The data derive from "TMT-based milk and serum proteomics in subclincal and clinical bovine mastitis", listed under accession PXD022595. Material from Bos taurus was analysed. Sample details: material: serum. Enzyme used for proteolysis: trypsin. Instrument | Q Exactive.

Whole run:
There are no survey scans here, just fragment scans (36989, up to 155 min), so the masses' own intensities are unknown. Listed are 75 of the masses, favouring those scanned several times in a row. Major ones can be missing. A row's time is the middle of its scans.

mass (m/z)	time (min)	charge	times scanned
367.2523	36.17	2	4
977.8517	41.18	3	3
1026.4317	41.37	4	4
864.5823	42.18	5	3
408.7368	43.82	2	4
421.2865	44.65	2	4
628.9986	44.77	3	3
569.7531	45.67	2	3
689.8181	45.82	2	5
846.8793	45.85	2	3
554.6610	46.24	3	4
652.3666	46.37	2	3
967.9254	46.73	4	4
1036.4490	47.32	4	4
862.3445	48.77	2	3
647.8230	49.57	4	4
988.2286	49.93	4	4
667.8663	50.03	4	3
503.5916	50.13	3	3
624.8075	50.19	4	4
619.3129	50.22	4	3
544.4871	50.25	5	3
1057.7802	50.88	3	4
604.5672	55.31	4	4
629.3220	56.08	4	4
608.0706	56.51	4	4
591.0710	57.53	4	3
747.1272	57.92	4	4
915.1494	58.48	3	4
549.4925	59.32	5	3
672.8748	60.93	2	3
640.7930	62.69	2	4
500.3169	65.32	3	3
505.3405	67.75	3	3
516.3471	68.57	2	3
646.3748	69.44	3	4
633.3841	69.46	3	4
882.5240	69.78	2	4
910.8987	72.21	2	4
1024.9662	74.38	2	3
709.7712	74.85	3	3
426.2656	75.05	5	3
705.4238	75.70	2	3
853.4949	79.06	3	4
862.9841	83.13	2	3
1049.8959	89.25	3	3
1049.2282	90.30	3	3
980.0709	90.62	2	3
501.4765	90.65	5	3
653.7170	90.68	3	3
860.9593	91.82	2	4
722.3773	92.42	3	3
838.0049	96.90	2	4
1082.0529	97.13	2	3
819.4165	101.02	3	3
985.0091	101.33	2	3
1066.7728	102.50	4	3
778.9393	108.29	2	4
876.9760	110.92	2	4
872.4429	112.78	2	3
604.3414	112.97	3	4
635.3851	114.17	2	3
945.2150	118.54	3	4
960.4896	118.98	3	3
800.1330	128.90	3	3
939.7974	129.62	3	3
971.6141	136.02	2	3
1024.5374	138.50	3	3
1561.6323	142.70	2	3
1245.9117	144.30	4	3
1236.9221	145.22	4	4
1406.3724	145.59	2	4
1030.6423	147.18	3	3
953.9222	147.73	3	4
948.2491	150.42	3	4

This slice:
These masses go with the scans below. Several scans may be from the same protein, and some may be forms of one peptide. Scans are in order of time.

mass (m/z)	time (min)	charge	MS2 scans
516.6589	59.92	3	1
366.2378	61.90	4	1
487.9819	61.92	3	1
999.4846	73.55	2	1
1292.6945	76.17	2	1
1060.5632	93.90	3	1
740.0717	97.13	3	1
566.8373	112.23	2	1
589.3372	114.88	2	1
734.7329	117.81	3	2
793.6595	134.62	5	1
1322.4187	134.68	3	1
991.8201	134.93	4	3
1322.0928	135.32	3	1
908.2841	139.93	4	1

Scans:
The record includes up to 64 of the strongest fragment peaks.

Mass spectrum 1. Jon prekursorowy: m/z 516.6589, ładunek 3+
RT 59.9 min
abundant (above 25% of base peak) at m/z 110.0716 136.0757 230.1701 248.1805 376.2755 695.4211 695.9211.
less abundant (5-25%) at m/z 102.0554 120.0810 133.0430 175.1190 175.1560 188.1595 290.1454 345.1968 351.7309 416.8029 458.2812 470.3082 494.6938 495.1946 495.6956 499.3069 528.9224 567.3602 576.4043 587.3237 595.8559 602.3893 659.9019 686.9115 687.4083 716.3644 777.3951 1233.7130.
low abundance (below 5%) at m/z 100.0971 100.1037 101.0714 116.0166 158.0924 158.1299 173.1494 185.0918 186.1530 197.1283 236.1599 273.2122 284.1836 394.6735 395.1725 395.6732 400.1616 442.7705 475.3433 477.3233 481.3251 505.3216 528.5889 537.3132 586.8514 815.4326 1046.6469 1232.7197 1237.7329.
Assignments: 376.2755 y1 +K(+229.16), 475.3433 y2 +V, 416.8029 y3^2 +K(+229.16), 481.3251 y4^2 +E, 602.3893 y6^2 +EL, 345.1968 b1 +(+229.16)-D, 587.3237 b3 +EL, 716.3644 b4 +E, 537.3132 b5^2 +K(+229.16), 586.8514 b6^2 +V, 102.0554 imm E, 230.1701 tag ion
Proposed sequence: (+229.16)-DELEK(+229.16)VK(+229.16) (low) or (+229.16)-DLEK(+229.16)EVK(+229.16) (very low) or (+229.16)-VEEEK(+229.16)VK(+229.16) (very low)

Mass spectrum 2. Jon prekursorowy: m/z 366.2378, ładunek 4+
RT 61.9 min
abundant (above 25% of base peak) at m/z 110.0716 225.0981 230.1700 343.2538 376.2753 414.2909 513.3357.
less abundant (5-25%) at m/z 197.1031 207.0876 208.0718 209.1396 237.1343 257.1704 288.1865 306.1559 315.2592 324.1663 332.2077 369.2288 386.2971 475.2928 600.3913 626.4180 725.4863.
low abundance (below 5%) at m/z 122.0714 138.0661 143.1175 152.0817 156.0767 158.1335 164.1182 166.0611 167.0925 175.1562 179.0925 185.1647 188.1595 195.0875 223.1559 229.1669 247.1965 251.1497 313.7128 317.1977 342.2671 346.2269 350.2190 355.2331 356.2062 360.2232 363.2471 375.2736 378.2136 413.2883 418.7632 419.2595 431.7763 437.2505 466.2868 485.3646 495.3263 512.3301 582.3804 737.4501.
Assignments: 376.2753 y1 +K(+229.16), 513.3357 y2 +H, 257.1704 y2^2, 626.4180 y3 +I, 313.7128 y3^2, 725.4863 y4 +V, 363.2471 y4^2, 431.7763 y5^2 +H, 288.1865 y5^3, 475.2928 y6^2 +S, 317.1977 y6^3, 350.2190 y7^3 +V, 343.2538 b1 +(+229.16)-L, 414.2909 b2 +A, 600.3913 b4 +VS, 737.4501 b5 +H, 369.2288 b5^2, 418.7632 b6^2 +V, 495.3263 y2-18, 466.2868 y6-18^2, 582.3804 b4-18, 360.2232 b5-18^2, 315.2592 a1, 386.2971 a2, 485.3646 a3, 197.1031 internal-SH-28, 207.0876 internal-SH-18, 209.1396 internal-HV-28, 223.1559 internal-IH-28, 225.0981 internal-SH, 237.1343 internal-HV, 251.1497 internal-IH, 306.1559 internal-VSH-18, 324.1663 internal-VSH, 437.2505 internal-SHVI, 110.0716 imm H, 230.1700 tag ion
Proposed sequence: (+229.16)-LAVSHVIHK(+229.16) (high)
Protein: Serpin A3-7 (SERPINA3-7, A2I7N3)

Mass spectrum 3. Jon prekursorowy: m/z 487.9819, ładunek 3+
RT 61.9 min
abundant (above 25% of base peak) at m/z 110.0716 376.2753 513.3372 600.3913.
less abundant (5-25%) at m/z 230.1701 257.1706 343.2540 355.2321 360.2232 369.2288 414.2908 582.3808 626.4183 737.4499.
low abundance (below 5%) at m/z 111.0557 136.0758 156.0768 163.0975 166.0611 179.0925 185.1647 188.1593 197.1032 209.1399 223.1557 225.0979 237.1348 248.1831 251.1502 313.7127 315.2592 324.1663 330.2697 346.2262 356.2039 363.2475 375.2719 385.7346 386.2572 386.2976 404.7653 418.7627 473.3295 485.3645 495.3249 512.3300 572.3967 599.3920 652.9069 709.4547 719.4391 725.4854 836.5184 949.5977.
Same neutral mass as scan 2, at another charge and at about the same time. Recurring here: that scan's b6^2, y1, y2, y2^2, y3, y3^2, y4 and y4^2.
Assignments: 376.2753 y1 +K(+229.16), 513.3372 y2 +H, 257.1706 y2^2, 626.4183 y3 +I, 313.7127 y3^2, 725.4854 y4 +V, 363.2475 y4^2, 343.2540 b1 +(+229.16)-L, 414.2908 b2 +A, 600.3913 b4 +VS, 737.4499 b5 +H, 369.2288 b5^2, 836.5184 b6 +V, 418.7627 b6^2, 949.5977 b7 +I, 495.3249 y2-18, 582.3808 b4-18, 719.4391 b5-18, 360.2232 b5-18^2, 315.2592 a1, 386.2976 a2, 485.3645 a3, 572.3967 a4, 709.4547 a5, 197.1032 internal-SH-28, 209.1399 internal-HV-28, 223.1557 internal-IH-28, 225.0979 internal-SH, 237.1348 internal-HV, 251.1502 internal-IH, 324.1663 internal-VSH, 110.0716 imm H, 230.1701 tag ion
Proposed sequence: (+229.16)-LAVSHVIHK(+229.16) (high)
Protein: Serpin A3-7 (SERPINA3-7, A2I7N3)

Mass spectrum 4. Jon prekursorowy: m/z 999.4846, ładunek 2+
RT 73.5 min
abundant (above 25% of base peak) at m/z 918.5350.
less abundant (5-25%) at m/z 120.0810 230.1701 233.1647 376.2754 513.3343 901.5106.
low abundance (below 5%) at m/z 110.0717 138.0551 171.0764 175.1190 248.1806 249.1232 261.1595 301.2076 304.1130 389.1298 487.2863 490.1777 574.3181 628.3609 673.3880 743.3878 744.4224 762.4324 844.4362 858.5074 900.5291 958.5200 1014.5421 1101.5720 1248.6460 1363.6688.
Assignments: 376.2754 y1 +K(+229.16), 513.3343 y2 +H, 628.3609 y3 +D, 743.3878 y4 +D, 844.4362 y5 +T, 1014.5421 y7 +GI, 1101.5720 y8 +S, 1248.6460 y9 +F, 1363.6688 y10 +D, 261.1595 b2 +IF, 233.1647 a2, 304.1130 internal-TSD, 389.1298 internal-SDAD, 110.0717 imm H, 120.0810 imm F, 230.1701 tag ion
Proposed sequence: IFTSDADFSGITDDHK(+229.16) (high)
Protein: a variant or close relative of Serpin A3-7 (SERPINA3-7, A2I7N3)

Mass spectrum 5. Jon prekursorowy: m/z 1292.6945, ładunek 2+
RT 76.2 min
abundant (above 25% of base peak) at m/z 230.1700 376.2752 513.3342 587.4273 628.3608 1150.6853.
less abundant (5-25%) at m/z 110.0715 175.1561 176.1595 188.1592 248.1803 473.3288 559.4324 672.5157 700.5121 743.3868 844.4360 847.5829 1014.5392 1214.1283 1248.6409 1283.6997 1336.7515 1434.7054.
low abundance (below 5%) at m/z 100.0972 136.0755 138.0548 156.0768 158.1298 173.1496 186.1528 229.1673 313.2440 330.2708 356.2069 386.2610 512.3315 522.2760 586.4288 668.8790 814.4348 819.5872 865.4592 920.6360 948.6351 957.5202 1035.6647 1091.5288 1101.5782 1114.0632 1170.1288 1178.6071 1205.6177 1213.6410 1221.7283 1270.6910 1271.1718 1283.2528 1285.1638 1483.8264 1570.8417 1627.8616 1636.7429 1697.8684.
Against scan 4, this peptide measures about 586.42 Da heavier. Shared peaks include scan 4's y1, y2, y3, y4, y5, y7, y8 and y9. Moved by the same mass: that scan's b2 to 847.5829 (b3 here).
Assignments: 376.2752 y1 +K(+229.16), 513.3342 y2 +H, 628.3608 y3 +D, 743.3868 y4 +D, 844.4360 y5 +T, 957.5202 y6 +I, 1014.5392 y7 +G, 1101.5782 y8 +S, 1248.6409 y9 +F, 1434.7054 y11 +AD, 587.4273 b1 +(+229.16)-K(+229.16), 700.5121 b2 +I, 847.5829 b3 +F, 948.6351 b4 +T, 1035.6647 b5 +S, 1150.6853 b6 +D, 1221.7283 b7 +A, 1336.7515 b8 +D, 668.8790 b8^2, 1483.8264 b9 +F, 1570.8417 b10 +S, 1627.8616 b11 +G, 814.4348 b11^2, 559.4324 a1, 672.5157 a2, 819.5872 a3, 920.6360 a4, 1283.6997 prec-18^2, 110.0715 imm H, 230.1700 tag ion
Proposed sequence: (+229.16)-K(+229.16)IFTSDADFSGITDDHK(+229.16) (high)
Protein: a variant or close relative of Serpin A3-7 (SERPINA3-7, A2I7N3)

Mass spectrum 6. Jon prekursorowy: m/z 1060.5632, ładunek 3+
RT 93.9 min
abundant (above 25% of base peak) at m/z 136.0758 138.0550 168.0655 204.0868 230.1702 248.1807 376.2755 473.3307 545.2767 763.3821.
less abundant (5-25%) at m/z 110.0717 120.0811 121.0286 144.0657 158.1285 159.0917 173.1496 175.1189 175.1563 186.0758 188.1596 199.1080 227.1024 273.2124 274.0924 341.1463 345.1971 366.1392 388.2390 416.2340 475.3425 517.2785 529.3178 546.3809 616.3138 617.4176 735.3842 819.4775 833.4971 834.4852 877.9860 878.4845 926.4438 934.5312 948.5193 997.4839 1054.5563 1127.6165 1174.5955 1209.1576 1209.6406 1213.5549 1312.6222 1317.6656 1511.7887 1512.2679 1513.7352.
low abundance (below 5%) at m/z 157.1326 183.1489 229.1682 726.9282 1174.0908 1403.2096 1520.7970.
Assignments: 376.2755 y1 +K(+229.16), 475.3425 y2 +V, 546.3809 y3 +A, 617.4176 y4 +A, 833.4971 y6 +SE, 948.5193 y7 +D, 726.9282 y9^2 +FK(+229.16), 877.9860 y12^2 +STN, 934.5312 y13^2 +L, 1127.6165 y17^2, 1209.1576 y18^2 +Y, 345.1971 b1 +(+229.16)-D, 416.2340 b2 +A, 545.2767 b3 +E, 616.3138 b4 +A, 763.3821 b5 +F, 926.4438 b6 +Y, 997.4839 b7 +A, 1213.5549 b9 +SE, 1312.6222 b10 +V, 1174.0908 b17^2, 1317.6656 b20^2 +SEA, 388.2390 a2, 517.2785 a3, 735.3842 a5, 1054.5563 prec-18^3, 120.0811 imm F, 136.0758 imm Y, 230.1702 tag ion, 878.4845 y12^2+i, 1174.5955 b17^2+i
Proposed sequence: (+229.16)-DAEAFYASEVLSTNFK(+229.16)DSEAAVK(+229.16) (high)
Protein: Serpin A3-7 (SERPINA3-7, A2I7N3)

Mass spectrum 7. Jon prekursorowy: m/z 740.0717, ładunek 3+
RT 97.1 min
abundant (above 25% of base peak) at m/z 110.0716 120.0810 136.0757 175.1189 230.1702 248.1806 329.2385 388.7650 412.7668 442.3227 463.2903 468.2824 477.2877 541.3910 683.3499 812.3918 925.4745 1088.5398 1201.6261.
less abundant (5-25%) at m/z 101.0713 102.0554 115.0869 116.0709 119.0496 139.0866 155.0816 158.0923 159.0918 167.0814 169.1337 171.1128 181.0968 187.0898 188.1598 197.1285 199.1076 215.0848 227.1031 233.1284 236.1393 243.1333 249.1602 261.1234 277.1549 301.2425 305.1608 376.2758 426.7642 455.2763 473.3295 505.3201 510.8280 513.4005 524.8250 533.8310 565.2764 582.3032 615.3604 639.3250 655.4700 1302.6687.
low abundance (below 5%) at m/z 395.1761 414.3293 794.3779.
Assignments: 175.1189 y1 +R, 582.3032 y4 +PYF, 683.3499 y5 +T, 812.3918 y6 +E, 925.4745 y7 +L, 1088.5398 y8 +Y, 1201.6261 y9 +L, 1302.6687 y10 +T, 329.2385 b1 +(+229.16)-V, 442.3227 b2 +I, 541.3910 b3 +V, 158.0923 y1-17, 305.1608 y2-17, 565.2764 y4-17, 794.3779 y6-18, 301.2425 a1, 414.3293 a2, 513.4005 a3, 169.1337 internal-VP-28, 171.1128 internal-TP-28, 181.0968 internal-TP-18, 197.1285 internal-VP, 199.1076 internal-TP, 233.1284 internal-PY-28, 243.1333 internal-LE, 249.1602 internal-LY-28, 261.1234 internal-PY, 277.1549 internal-LY, 102.0554 imm E, 120.0810 imm F, 136.0757 imm Y, 230.1702 tag ion
Proposed sequence: (+229.16)-VIVPMM(+15.99)TLYLETPYFR (low) or (+229.16)-VIVPM(+15.99)MTLYLETPYFR (low)
Protein: Serpin A3-7 (SERPINA3-7, A2I7N3)

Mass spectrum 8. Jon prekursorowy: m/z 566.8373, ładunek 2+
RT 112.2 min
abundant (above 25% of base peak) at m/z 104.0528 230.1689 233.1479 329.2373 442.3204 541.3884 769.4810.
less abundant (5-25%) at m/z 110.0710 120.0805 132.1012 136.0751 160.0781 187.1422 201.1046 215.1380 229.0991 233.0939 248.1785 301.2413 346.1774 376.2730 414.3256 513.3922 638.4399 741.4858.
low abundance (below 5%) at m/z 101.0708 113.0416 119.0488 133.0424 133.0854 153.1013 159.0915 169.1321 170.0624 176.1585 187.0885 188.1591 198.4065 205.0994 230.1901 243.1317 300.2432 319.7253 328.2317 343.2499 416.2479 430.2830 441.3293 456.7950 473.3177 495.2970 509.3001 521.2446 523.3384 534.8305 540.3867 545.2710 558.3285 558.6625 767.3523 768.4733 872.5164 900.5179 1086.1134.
Assignments: 132.1012 y1 +L, 233.1479 y2 +T, 329.2373 b1 +(+229.16)-V, 442.3204 b2 +I, 541.3884 b3 +V, 638.4399 b4 +P, 769.4810 b5 +M, 900.5179 b6 +M, 215.1380 y2-18, 346.1774 y3-18, 301.2413 a1, 414.3256 a2, 513.3922 a3, 741.4858 a5, 201.1046 internal-PM-28, 205.0994 internal-MT-28, 229.0991 internal-PM, 233.0939 internal-MT, 104.0528 imm M, 230.1689 tag ion
Proposed sequence: (+229.16)-VIVPMMTL (high)
Protein: Serpin A3-7 (SERPINA3-7, A2I7N3)

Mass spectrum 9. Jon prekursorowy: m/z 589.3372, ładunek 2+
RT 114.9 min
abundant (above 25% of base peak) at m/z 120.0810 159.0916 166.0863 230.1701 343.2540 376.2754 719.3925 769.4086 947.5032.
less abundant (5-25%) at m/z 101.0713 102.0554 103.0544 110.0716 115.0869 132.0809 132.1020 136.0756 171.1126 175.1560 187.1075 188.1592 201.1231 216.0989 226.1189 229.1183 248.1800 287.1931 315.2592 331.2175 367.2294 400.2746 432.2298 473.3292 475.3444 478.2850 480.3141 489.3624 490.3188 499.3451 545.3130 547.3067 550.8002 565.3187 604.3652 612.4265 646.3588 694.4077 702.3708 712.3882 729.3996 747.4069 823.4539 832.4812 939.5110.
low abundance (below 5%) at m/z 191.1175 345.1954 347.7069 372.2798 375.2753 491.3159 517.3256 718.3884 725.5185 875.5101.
Assignments: 132.1020 y1 +L, 343.2540 b1 +(+229.16)-L, 490.3188 b2 +F, 604.3652 b3 +N, 719.3925 b4 +D, 832.4812 b5 +L, 947.5032 b6 +D, 702.3708 b4-17, 315.2592 a1, 120.0810 imm F, 230.1701 tag ion
Proposed sequence: (+229.16)-LFNDLDVL (high)
Protein: Serpin A3-7 (SERPINA3-7, A2I7N3)

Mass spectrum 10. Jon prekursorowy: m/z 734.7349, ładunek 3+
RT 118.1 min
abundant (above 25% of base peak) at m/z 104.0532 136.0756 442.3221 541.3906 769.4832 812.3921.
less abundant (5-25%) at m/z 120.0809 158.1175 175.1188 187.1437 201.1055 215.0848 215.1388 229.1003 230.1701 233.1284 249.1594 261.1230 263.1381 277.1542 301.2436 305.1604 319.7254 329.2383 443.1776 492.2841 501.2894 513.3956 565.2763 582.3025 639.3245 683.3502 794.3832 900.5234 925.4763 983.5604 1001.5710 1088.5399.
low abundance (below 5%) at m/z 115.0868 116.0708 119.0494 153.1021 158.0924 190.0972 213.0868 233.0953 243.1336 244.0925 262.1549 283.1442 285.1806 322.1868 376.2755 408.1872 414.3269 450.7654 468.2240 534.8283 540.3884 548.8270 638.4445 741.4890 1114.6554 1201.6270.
Compared with scan 8, this peptide measures about 1069.52 Da heavier. Recurring here: scan 8's b1, b2, b3, b4, b5 and b6. Shifted by that mass: that scan's y1 to 1201.6270 (y9 here).
Assignments: 175.1188 y1 +R, 322.1868 y2 +F, 582.3025 y4 +PY, 683.3502 y5 +T, 812.3921 y6 +E, 925.4763 y7 +L, 1088.5399 y8 +Y, 1201.6270 y9 +L, 329.2383 b1 +(+229.16)-V, 442.3221 b2 +I, 541.3906 b3 +V, 638.4445 b4 +P, 769.4832 b5 +M, 900.5234 b6 +M, 1001.5710 b7 +T, 1114.6554 b8 +L, 158.0924 y1-17, 305.1604 y2-17, 468.2240 y3-17, 565.2763 y4-17, 283.1442 y4-17^2, 794.3832 y6-18, 983.5604 b7-18, 301.2436 a1, 414.3269 a2, 513.3956 a3, 741.4890 a5, 187.1437 internal-TL-28, 201.1055 internal-PM-28, 215.0848 internal-MT-18, 215.1388 internal-TL, 229.1003 internal-PM, 233.0953 internal-MT, 233.1284 internal-PY-28, 243.1336 internal-LE, 249.1594 internal-LY-28, 261.1230 internal-PY, 277.1542 internal-LY, 104.0532 imm M, 120.0809 imm F, 136.0756 imm Y, 230.1701 tag ion
Proposed sequence: (+229.16)-VIVPMMTLYLETPYFR (high)
Protein: Serpin A3-7 (SERPINA3-7, A2I7N3)

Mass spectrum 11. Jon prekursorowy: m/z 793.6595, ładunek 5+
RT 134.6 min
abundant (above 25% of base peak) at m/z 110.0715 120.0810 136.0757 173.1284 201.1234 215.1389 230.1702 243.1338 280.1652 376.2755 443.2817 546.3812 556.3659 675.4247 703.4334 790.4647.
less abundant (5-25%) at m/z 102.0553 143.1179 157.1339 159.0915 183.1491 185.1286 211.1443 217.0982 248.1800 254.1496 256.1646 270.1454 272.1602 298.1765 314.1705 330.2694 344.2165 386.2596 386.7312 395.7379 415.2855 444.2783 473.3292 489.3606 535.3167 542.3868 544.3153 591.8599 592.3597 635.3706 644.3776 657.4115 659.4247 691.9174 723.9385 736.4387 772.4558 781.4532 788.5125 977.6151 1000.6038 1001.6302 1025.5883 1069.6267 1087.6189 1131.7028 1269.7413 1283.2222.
Assignments: 376.2755 y1 +K(+229.16), 489.3606 y2 +L, 546.3812 y3 +G, 675.4247 y4 +E, 788.5125 y5 +L, 344.2165 b1 +(+229.16)-N, 443.2817 b2 +V, 556.3659 b3 +I, 703.4334 b4 +F, 790.4647 b5 +S, 1000.6038 b7 +PL, 657.4115 y4-18, 772.4558 b5-18, 1069.6267 b8-18, 1269.7413 b10-18, 415.2855 a2, 157.1339 internal-IA-28, 173.1284 internal-LS-28, 183.1491 internal-PL-28, 185.1286 internal-IA, 201.1234 internal-LS, 211.1443 internal-PL, 215.1389 internal-EI-28, 243.1338 internal-EI, 254.1496 internal-SIA-18, 256.1646 internal-ALA, 272.1602 internal-SIA, 280.1652 internal-SPL-18, 298.1765 internal-SPL, 102.0553 imm E, 110.0715 imm H, 120.0810 imm F, 230.1702 tag ion
Proposed sequence: (+229.16)-NVIFSPLSISIALAFLSLGAHDHTVTEILEGLK(+229.16) (fairly high)
Protein: Serpin A3-7 (SERPINA3-7, A2I7N3)

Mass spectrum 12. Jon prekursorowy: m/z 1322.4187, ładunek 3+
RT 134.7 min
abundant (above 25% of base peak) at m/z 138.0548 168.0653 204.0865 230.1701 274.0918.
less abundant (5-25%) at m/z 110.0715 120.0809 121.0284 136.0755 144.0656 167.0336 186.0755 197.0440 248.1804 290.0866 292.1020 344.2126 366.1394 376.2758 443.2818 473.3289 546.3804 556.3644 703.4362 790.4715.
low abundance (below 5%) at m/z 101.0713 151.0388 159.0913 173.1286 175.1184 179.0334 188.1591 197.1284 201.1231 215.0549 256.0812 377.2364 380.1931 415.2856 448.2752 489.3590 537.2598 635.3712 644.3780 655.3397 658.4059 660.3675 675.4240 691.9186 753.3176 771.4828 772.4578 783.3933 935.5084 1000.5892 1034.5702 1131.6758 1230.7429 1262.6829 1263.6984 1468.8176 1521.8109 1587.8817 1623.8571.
Assignments: 376.2758 y1 +K(+229.16), 489.3590 y2 +L, 546.3804 y3 +G, 675.4240 y4 +E, 1131.6758 y8, 1230.7429 y9 +V, 1587.8817 y28^2, 344.2126 b1 +(+229.16)-N, 443.2818 b2 +V, 556.3644 b3 +I, 703.4362 b4 +F, 790.4715 b5 +S, 1000.5892 b7 +PL, 658.4059 y4-17, 771.4828 y5-17, 772.4578 b5-18, 415.2856 a2, 110.0715 imm H, 120.0809 imm F, 230.1701 tag ion
Proposed sequence: (+229.16)-NVIFSPLSISIALAFLSLGAHDHTVTEILEGLK(+229.16) picked at isotope +1 (fairly high)
Protein: Serpin A3-7 (SERPINA3-7, A2I7N3)

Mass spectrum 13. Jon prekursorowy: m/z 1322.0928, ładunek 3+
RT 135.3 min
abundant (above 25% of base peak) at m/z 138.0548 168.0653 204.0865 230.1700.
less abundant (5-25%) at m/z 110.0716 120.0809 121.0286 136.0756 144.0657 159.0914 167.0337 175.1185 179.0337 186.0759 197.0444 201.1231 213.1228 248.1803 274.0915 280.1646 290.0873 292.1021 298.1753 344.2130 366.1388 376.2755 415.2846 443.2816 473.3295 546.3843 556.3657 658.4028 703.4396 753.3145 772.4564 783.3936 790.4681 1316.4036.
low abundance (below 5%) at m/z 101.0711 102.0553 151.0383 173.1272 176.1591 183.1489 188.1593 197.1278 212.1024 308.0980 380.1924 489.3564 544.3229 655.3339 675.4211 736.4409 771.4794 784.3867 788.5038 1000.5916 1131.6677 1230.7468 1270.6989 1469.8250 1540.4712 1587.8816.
Same neutral mass as scan 11, at another charge. Recurring here: that scan's b4, b5, b7, y1, y2, y3, y4 and y5.
Assignments: 376.2755 y1 +K(+229.16), 489.3564 y2 +L, 546.3843 y3 +G, 675.4211 y4 +E, 788.5038 y5 +L, 1131.6677 y8 +TEI, 1230.7468 y9 +V, 1587.8816 y28^2, 344.2130 b1 +(+229.16)-N, 443.2816 b2 +V, 556.3657 b3 +I, 703.4396 b4 +F, 790.4681 b5 +S, 1000.5916 b7 +PL, 658.4028 y4-17, 771.4794 y5-17, 772.4564 b5-18, 415.2846 a2, 1316.4036 prec-17^3, 280.1646 internal-SPL-18, 298.1753 internal-SPL, 102.0553 imm E, 110.0716 imm H, 120.0809 imm F, 230.1700 tag ion
Proposed sequence: (+229.16)-NVIFSPLSISIALAFLSLGAHDHTVTEILEGLK(+229.16) (fairly high)
Protein: Serpin A3-7 (SERPINA3-7, A2I7N3)

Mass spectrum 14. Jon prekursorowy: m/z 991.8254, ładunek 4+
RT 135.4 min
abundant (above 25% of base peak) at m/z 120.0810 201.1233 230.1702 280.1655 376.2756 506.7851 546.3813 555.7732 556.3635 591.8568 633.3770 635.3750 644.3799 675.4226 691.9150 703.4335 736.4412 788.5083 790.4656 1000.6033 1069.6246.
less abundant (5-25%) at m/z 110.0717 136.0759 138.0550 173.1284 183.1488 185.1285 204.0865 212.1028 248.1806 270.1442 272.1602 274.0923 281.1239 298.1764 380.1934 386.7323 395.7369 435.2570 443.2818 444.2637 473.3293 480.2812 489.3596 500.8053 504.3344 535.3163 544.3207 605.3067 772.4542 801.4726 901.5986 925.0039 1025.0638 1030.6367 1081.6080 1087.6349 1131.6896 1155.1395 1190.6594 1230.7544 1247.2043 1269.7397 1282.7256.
Same neutral mass as scan 11, in a different charge state. Shared peaks include that scan's b4, b5, b7, y1, y2, y3, y4 and y5.
Assignments: 376.2756 y1 +K(+229.16), 489.3596 y2 +L, 546.3813 y3 +G, 675.4226 y4 +E, 788.5083 y5 +L, 901.5986 y6 +I, 1030.6367 y7 +E, 1131.6896 y8 +T, 1230.7544 y9 +V, 925.0039 y15^2, 1025.0638 y17^2 +SL, 1081.6080 y18^2 +L, 1155.1395 y19^2 +F, 1190.6594 y20^2 +A, 1247.2043 y21^2 +L, 1282.7256 y22^2 +A, 443.2818 b2 +(+229.16)-NV, 556.3635 b3 +I, 703.4335 b4 +F, 790.4656 b5 +S, 1000.6033 b7 +PL, 1087.6349 b8 +S, 772.4542 b5-18, 1069.6246 b8-18, 1269.7397 b10-18, 173.1284 internal-LS-28, 185.1285 internal-IA, 201.1233 internal-LS, 272.1602 internal-SIA, 280.1655 internal-SPL-18, 298.1764 internal-SPL, 110.0717 imm H, 120.0810 imm F, 230.1702 tag ion
Proposed sequence: (+229.16)-NVIFSPLSISIALAFLSLGAHDHTVTEILEGLK(+229.16) (fairly high)
Protein: Serpin A3-7 (SERPINA3-7, A2I7N3)

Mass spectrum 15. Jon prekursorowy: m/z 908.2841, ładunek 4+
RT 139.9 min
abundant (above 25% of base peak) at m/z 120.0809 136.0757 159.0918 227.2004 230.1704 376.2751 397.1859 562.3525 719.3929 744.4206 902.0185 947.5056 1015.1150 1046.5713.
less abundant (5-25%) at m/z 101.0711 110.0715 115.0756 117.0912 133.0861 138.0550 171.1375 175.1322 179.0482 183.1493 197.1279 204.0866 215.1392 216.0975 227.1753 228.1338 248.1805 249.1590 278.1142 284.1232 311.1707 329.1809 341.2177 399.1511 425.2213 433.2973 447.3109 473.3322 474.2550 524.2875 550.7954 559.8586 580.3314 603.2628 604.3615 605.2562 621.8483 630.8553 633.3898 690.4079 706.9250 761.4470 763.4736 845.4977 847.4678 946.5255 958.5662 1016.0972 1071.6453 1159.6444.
Assignments: 376.2751 y1 +K(+229.16), 562.3525 y2 +W, 690.4079 y3 +Q, 761.4470 y4 +A, 559.8586 y5^2 +K(+229.16), 633.3898 y6^2 +F, 706.9250 y7^2 +F, 763.4736 y8^2 +I, 902.0185 y10^2 +NY, 958.5662 y11^2 +L, 1015.1150 y12^2 +L, 1071.6453 y13^2 +I, 604.3615 b3 +(+229.16)-LFN, 719.3929 b4 +D, 947.5056 b6 +LD, 1046.5713 b7 +V, 1159.6444 b8 +L, 744.4206 y4-17, 197.1279 internal-LT-18, 215.1392 internal-LT, 216.0975 internal-TN, 227.1753 internal-LI, 228.1338 internal-NL, 278.1142 internal-NY, 311.1707 internal-LTN-18, 329.1809 internal-LTN, 341.2177 internal-NLI, 101.0711 imm Q, 120.0809 imm F, 136.0757 imm Y, 159.0918 imm W, 230.1704 tag ion
Proposed sequence: (+229.16)-LFNDLDVLTNLILLNYIFFK(+229.16)AQWK(+229.16) picked at isotope +1 (high)
Protein: Serpin A3-7 (SERPINA3-7, A2I7N3)

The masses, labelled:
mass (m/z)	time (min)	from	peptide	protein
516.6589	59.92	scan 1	(+229.16)-DELEK(+229.16)VK(+229.16) (only a guess)	-
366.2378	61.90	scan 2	(+229.16)-LAVSHVIHK(+229.16)	SERPINA3-7
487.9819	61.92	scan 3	(+229.16)-LAVSHVIHK(+229.16)	SERPINA3-7
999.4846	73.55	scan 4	IFTSDADFSGITDDHK(+229.16)	a variant or close relative of SERPINA3-7
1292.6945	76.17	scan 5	(+229.16)-K(+229.16)IFTSDADFSGITDDHK(+229.16)	a variant or close relative of SERPINA3-7
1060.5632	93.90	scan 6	(+229.16)-DAEAFYASEVLSTNFK(+229.16)DSEAAVK(+229.16)	SERPINA3-7
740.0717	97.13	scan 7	(+229.16)-VIVPMM(+15.99)TLYLETPYFR (site uncertain)	SERPINA3-7
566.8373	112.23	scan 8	(+229.16)-VIVPMMTL	SERPINA3-7
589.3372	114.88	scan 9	(+229.16)-LFNDLDVL	SERPINA3-7
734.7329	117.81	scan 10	(+229.16)-VIVPMMTLYLETPYFR	SERPINA3-7
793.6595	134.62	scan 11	(+229.16)-NVIFSPLSISIALAFLSLGAHDHTVTEILEGLK(+229.16)	SERPINA3-7
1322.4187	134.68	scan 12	(+229.16)-NVIFSPLSISIALAFLSLGAHDHTVTEILEGLK(+229.16) picked at isotope +1	SERPINA3-7
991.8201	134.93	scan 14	(+229.16)-NVIFSPLSISIALAFLSLGAHDHTVTEILEGLK(+229.16)	SERPINA3-7
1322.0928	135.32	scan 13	(+229.16)-NVIFSPLSISIALAFLSLGAHDHTVTEILEGLK(+229.16)	SERPINA3-7
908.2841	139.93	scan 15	(+229.16)-LFNDLDVLTNLILLNYIFFK(+229.16)AQWK(+229.16) picked at isotope +1	SERPINA3-7

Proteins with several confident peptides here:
- Scans 2, 3, 4, 5, 6, 7, 8, 9, 10, 11, 12, 13, 14 and 15: 9 peptides of Serpin A3-7 (SERPINA3-7, A2I7N3) or of its close relatives.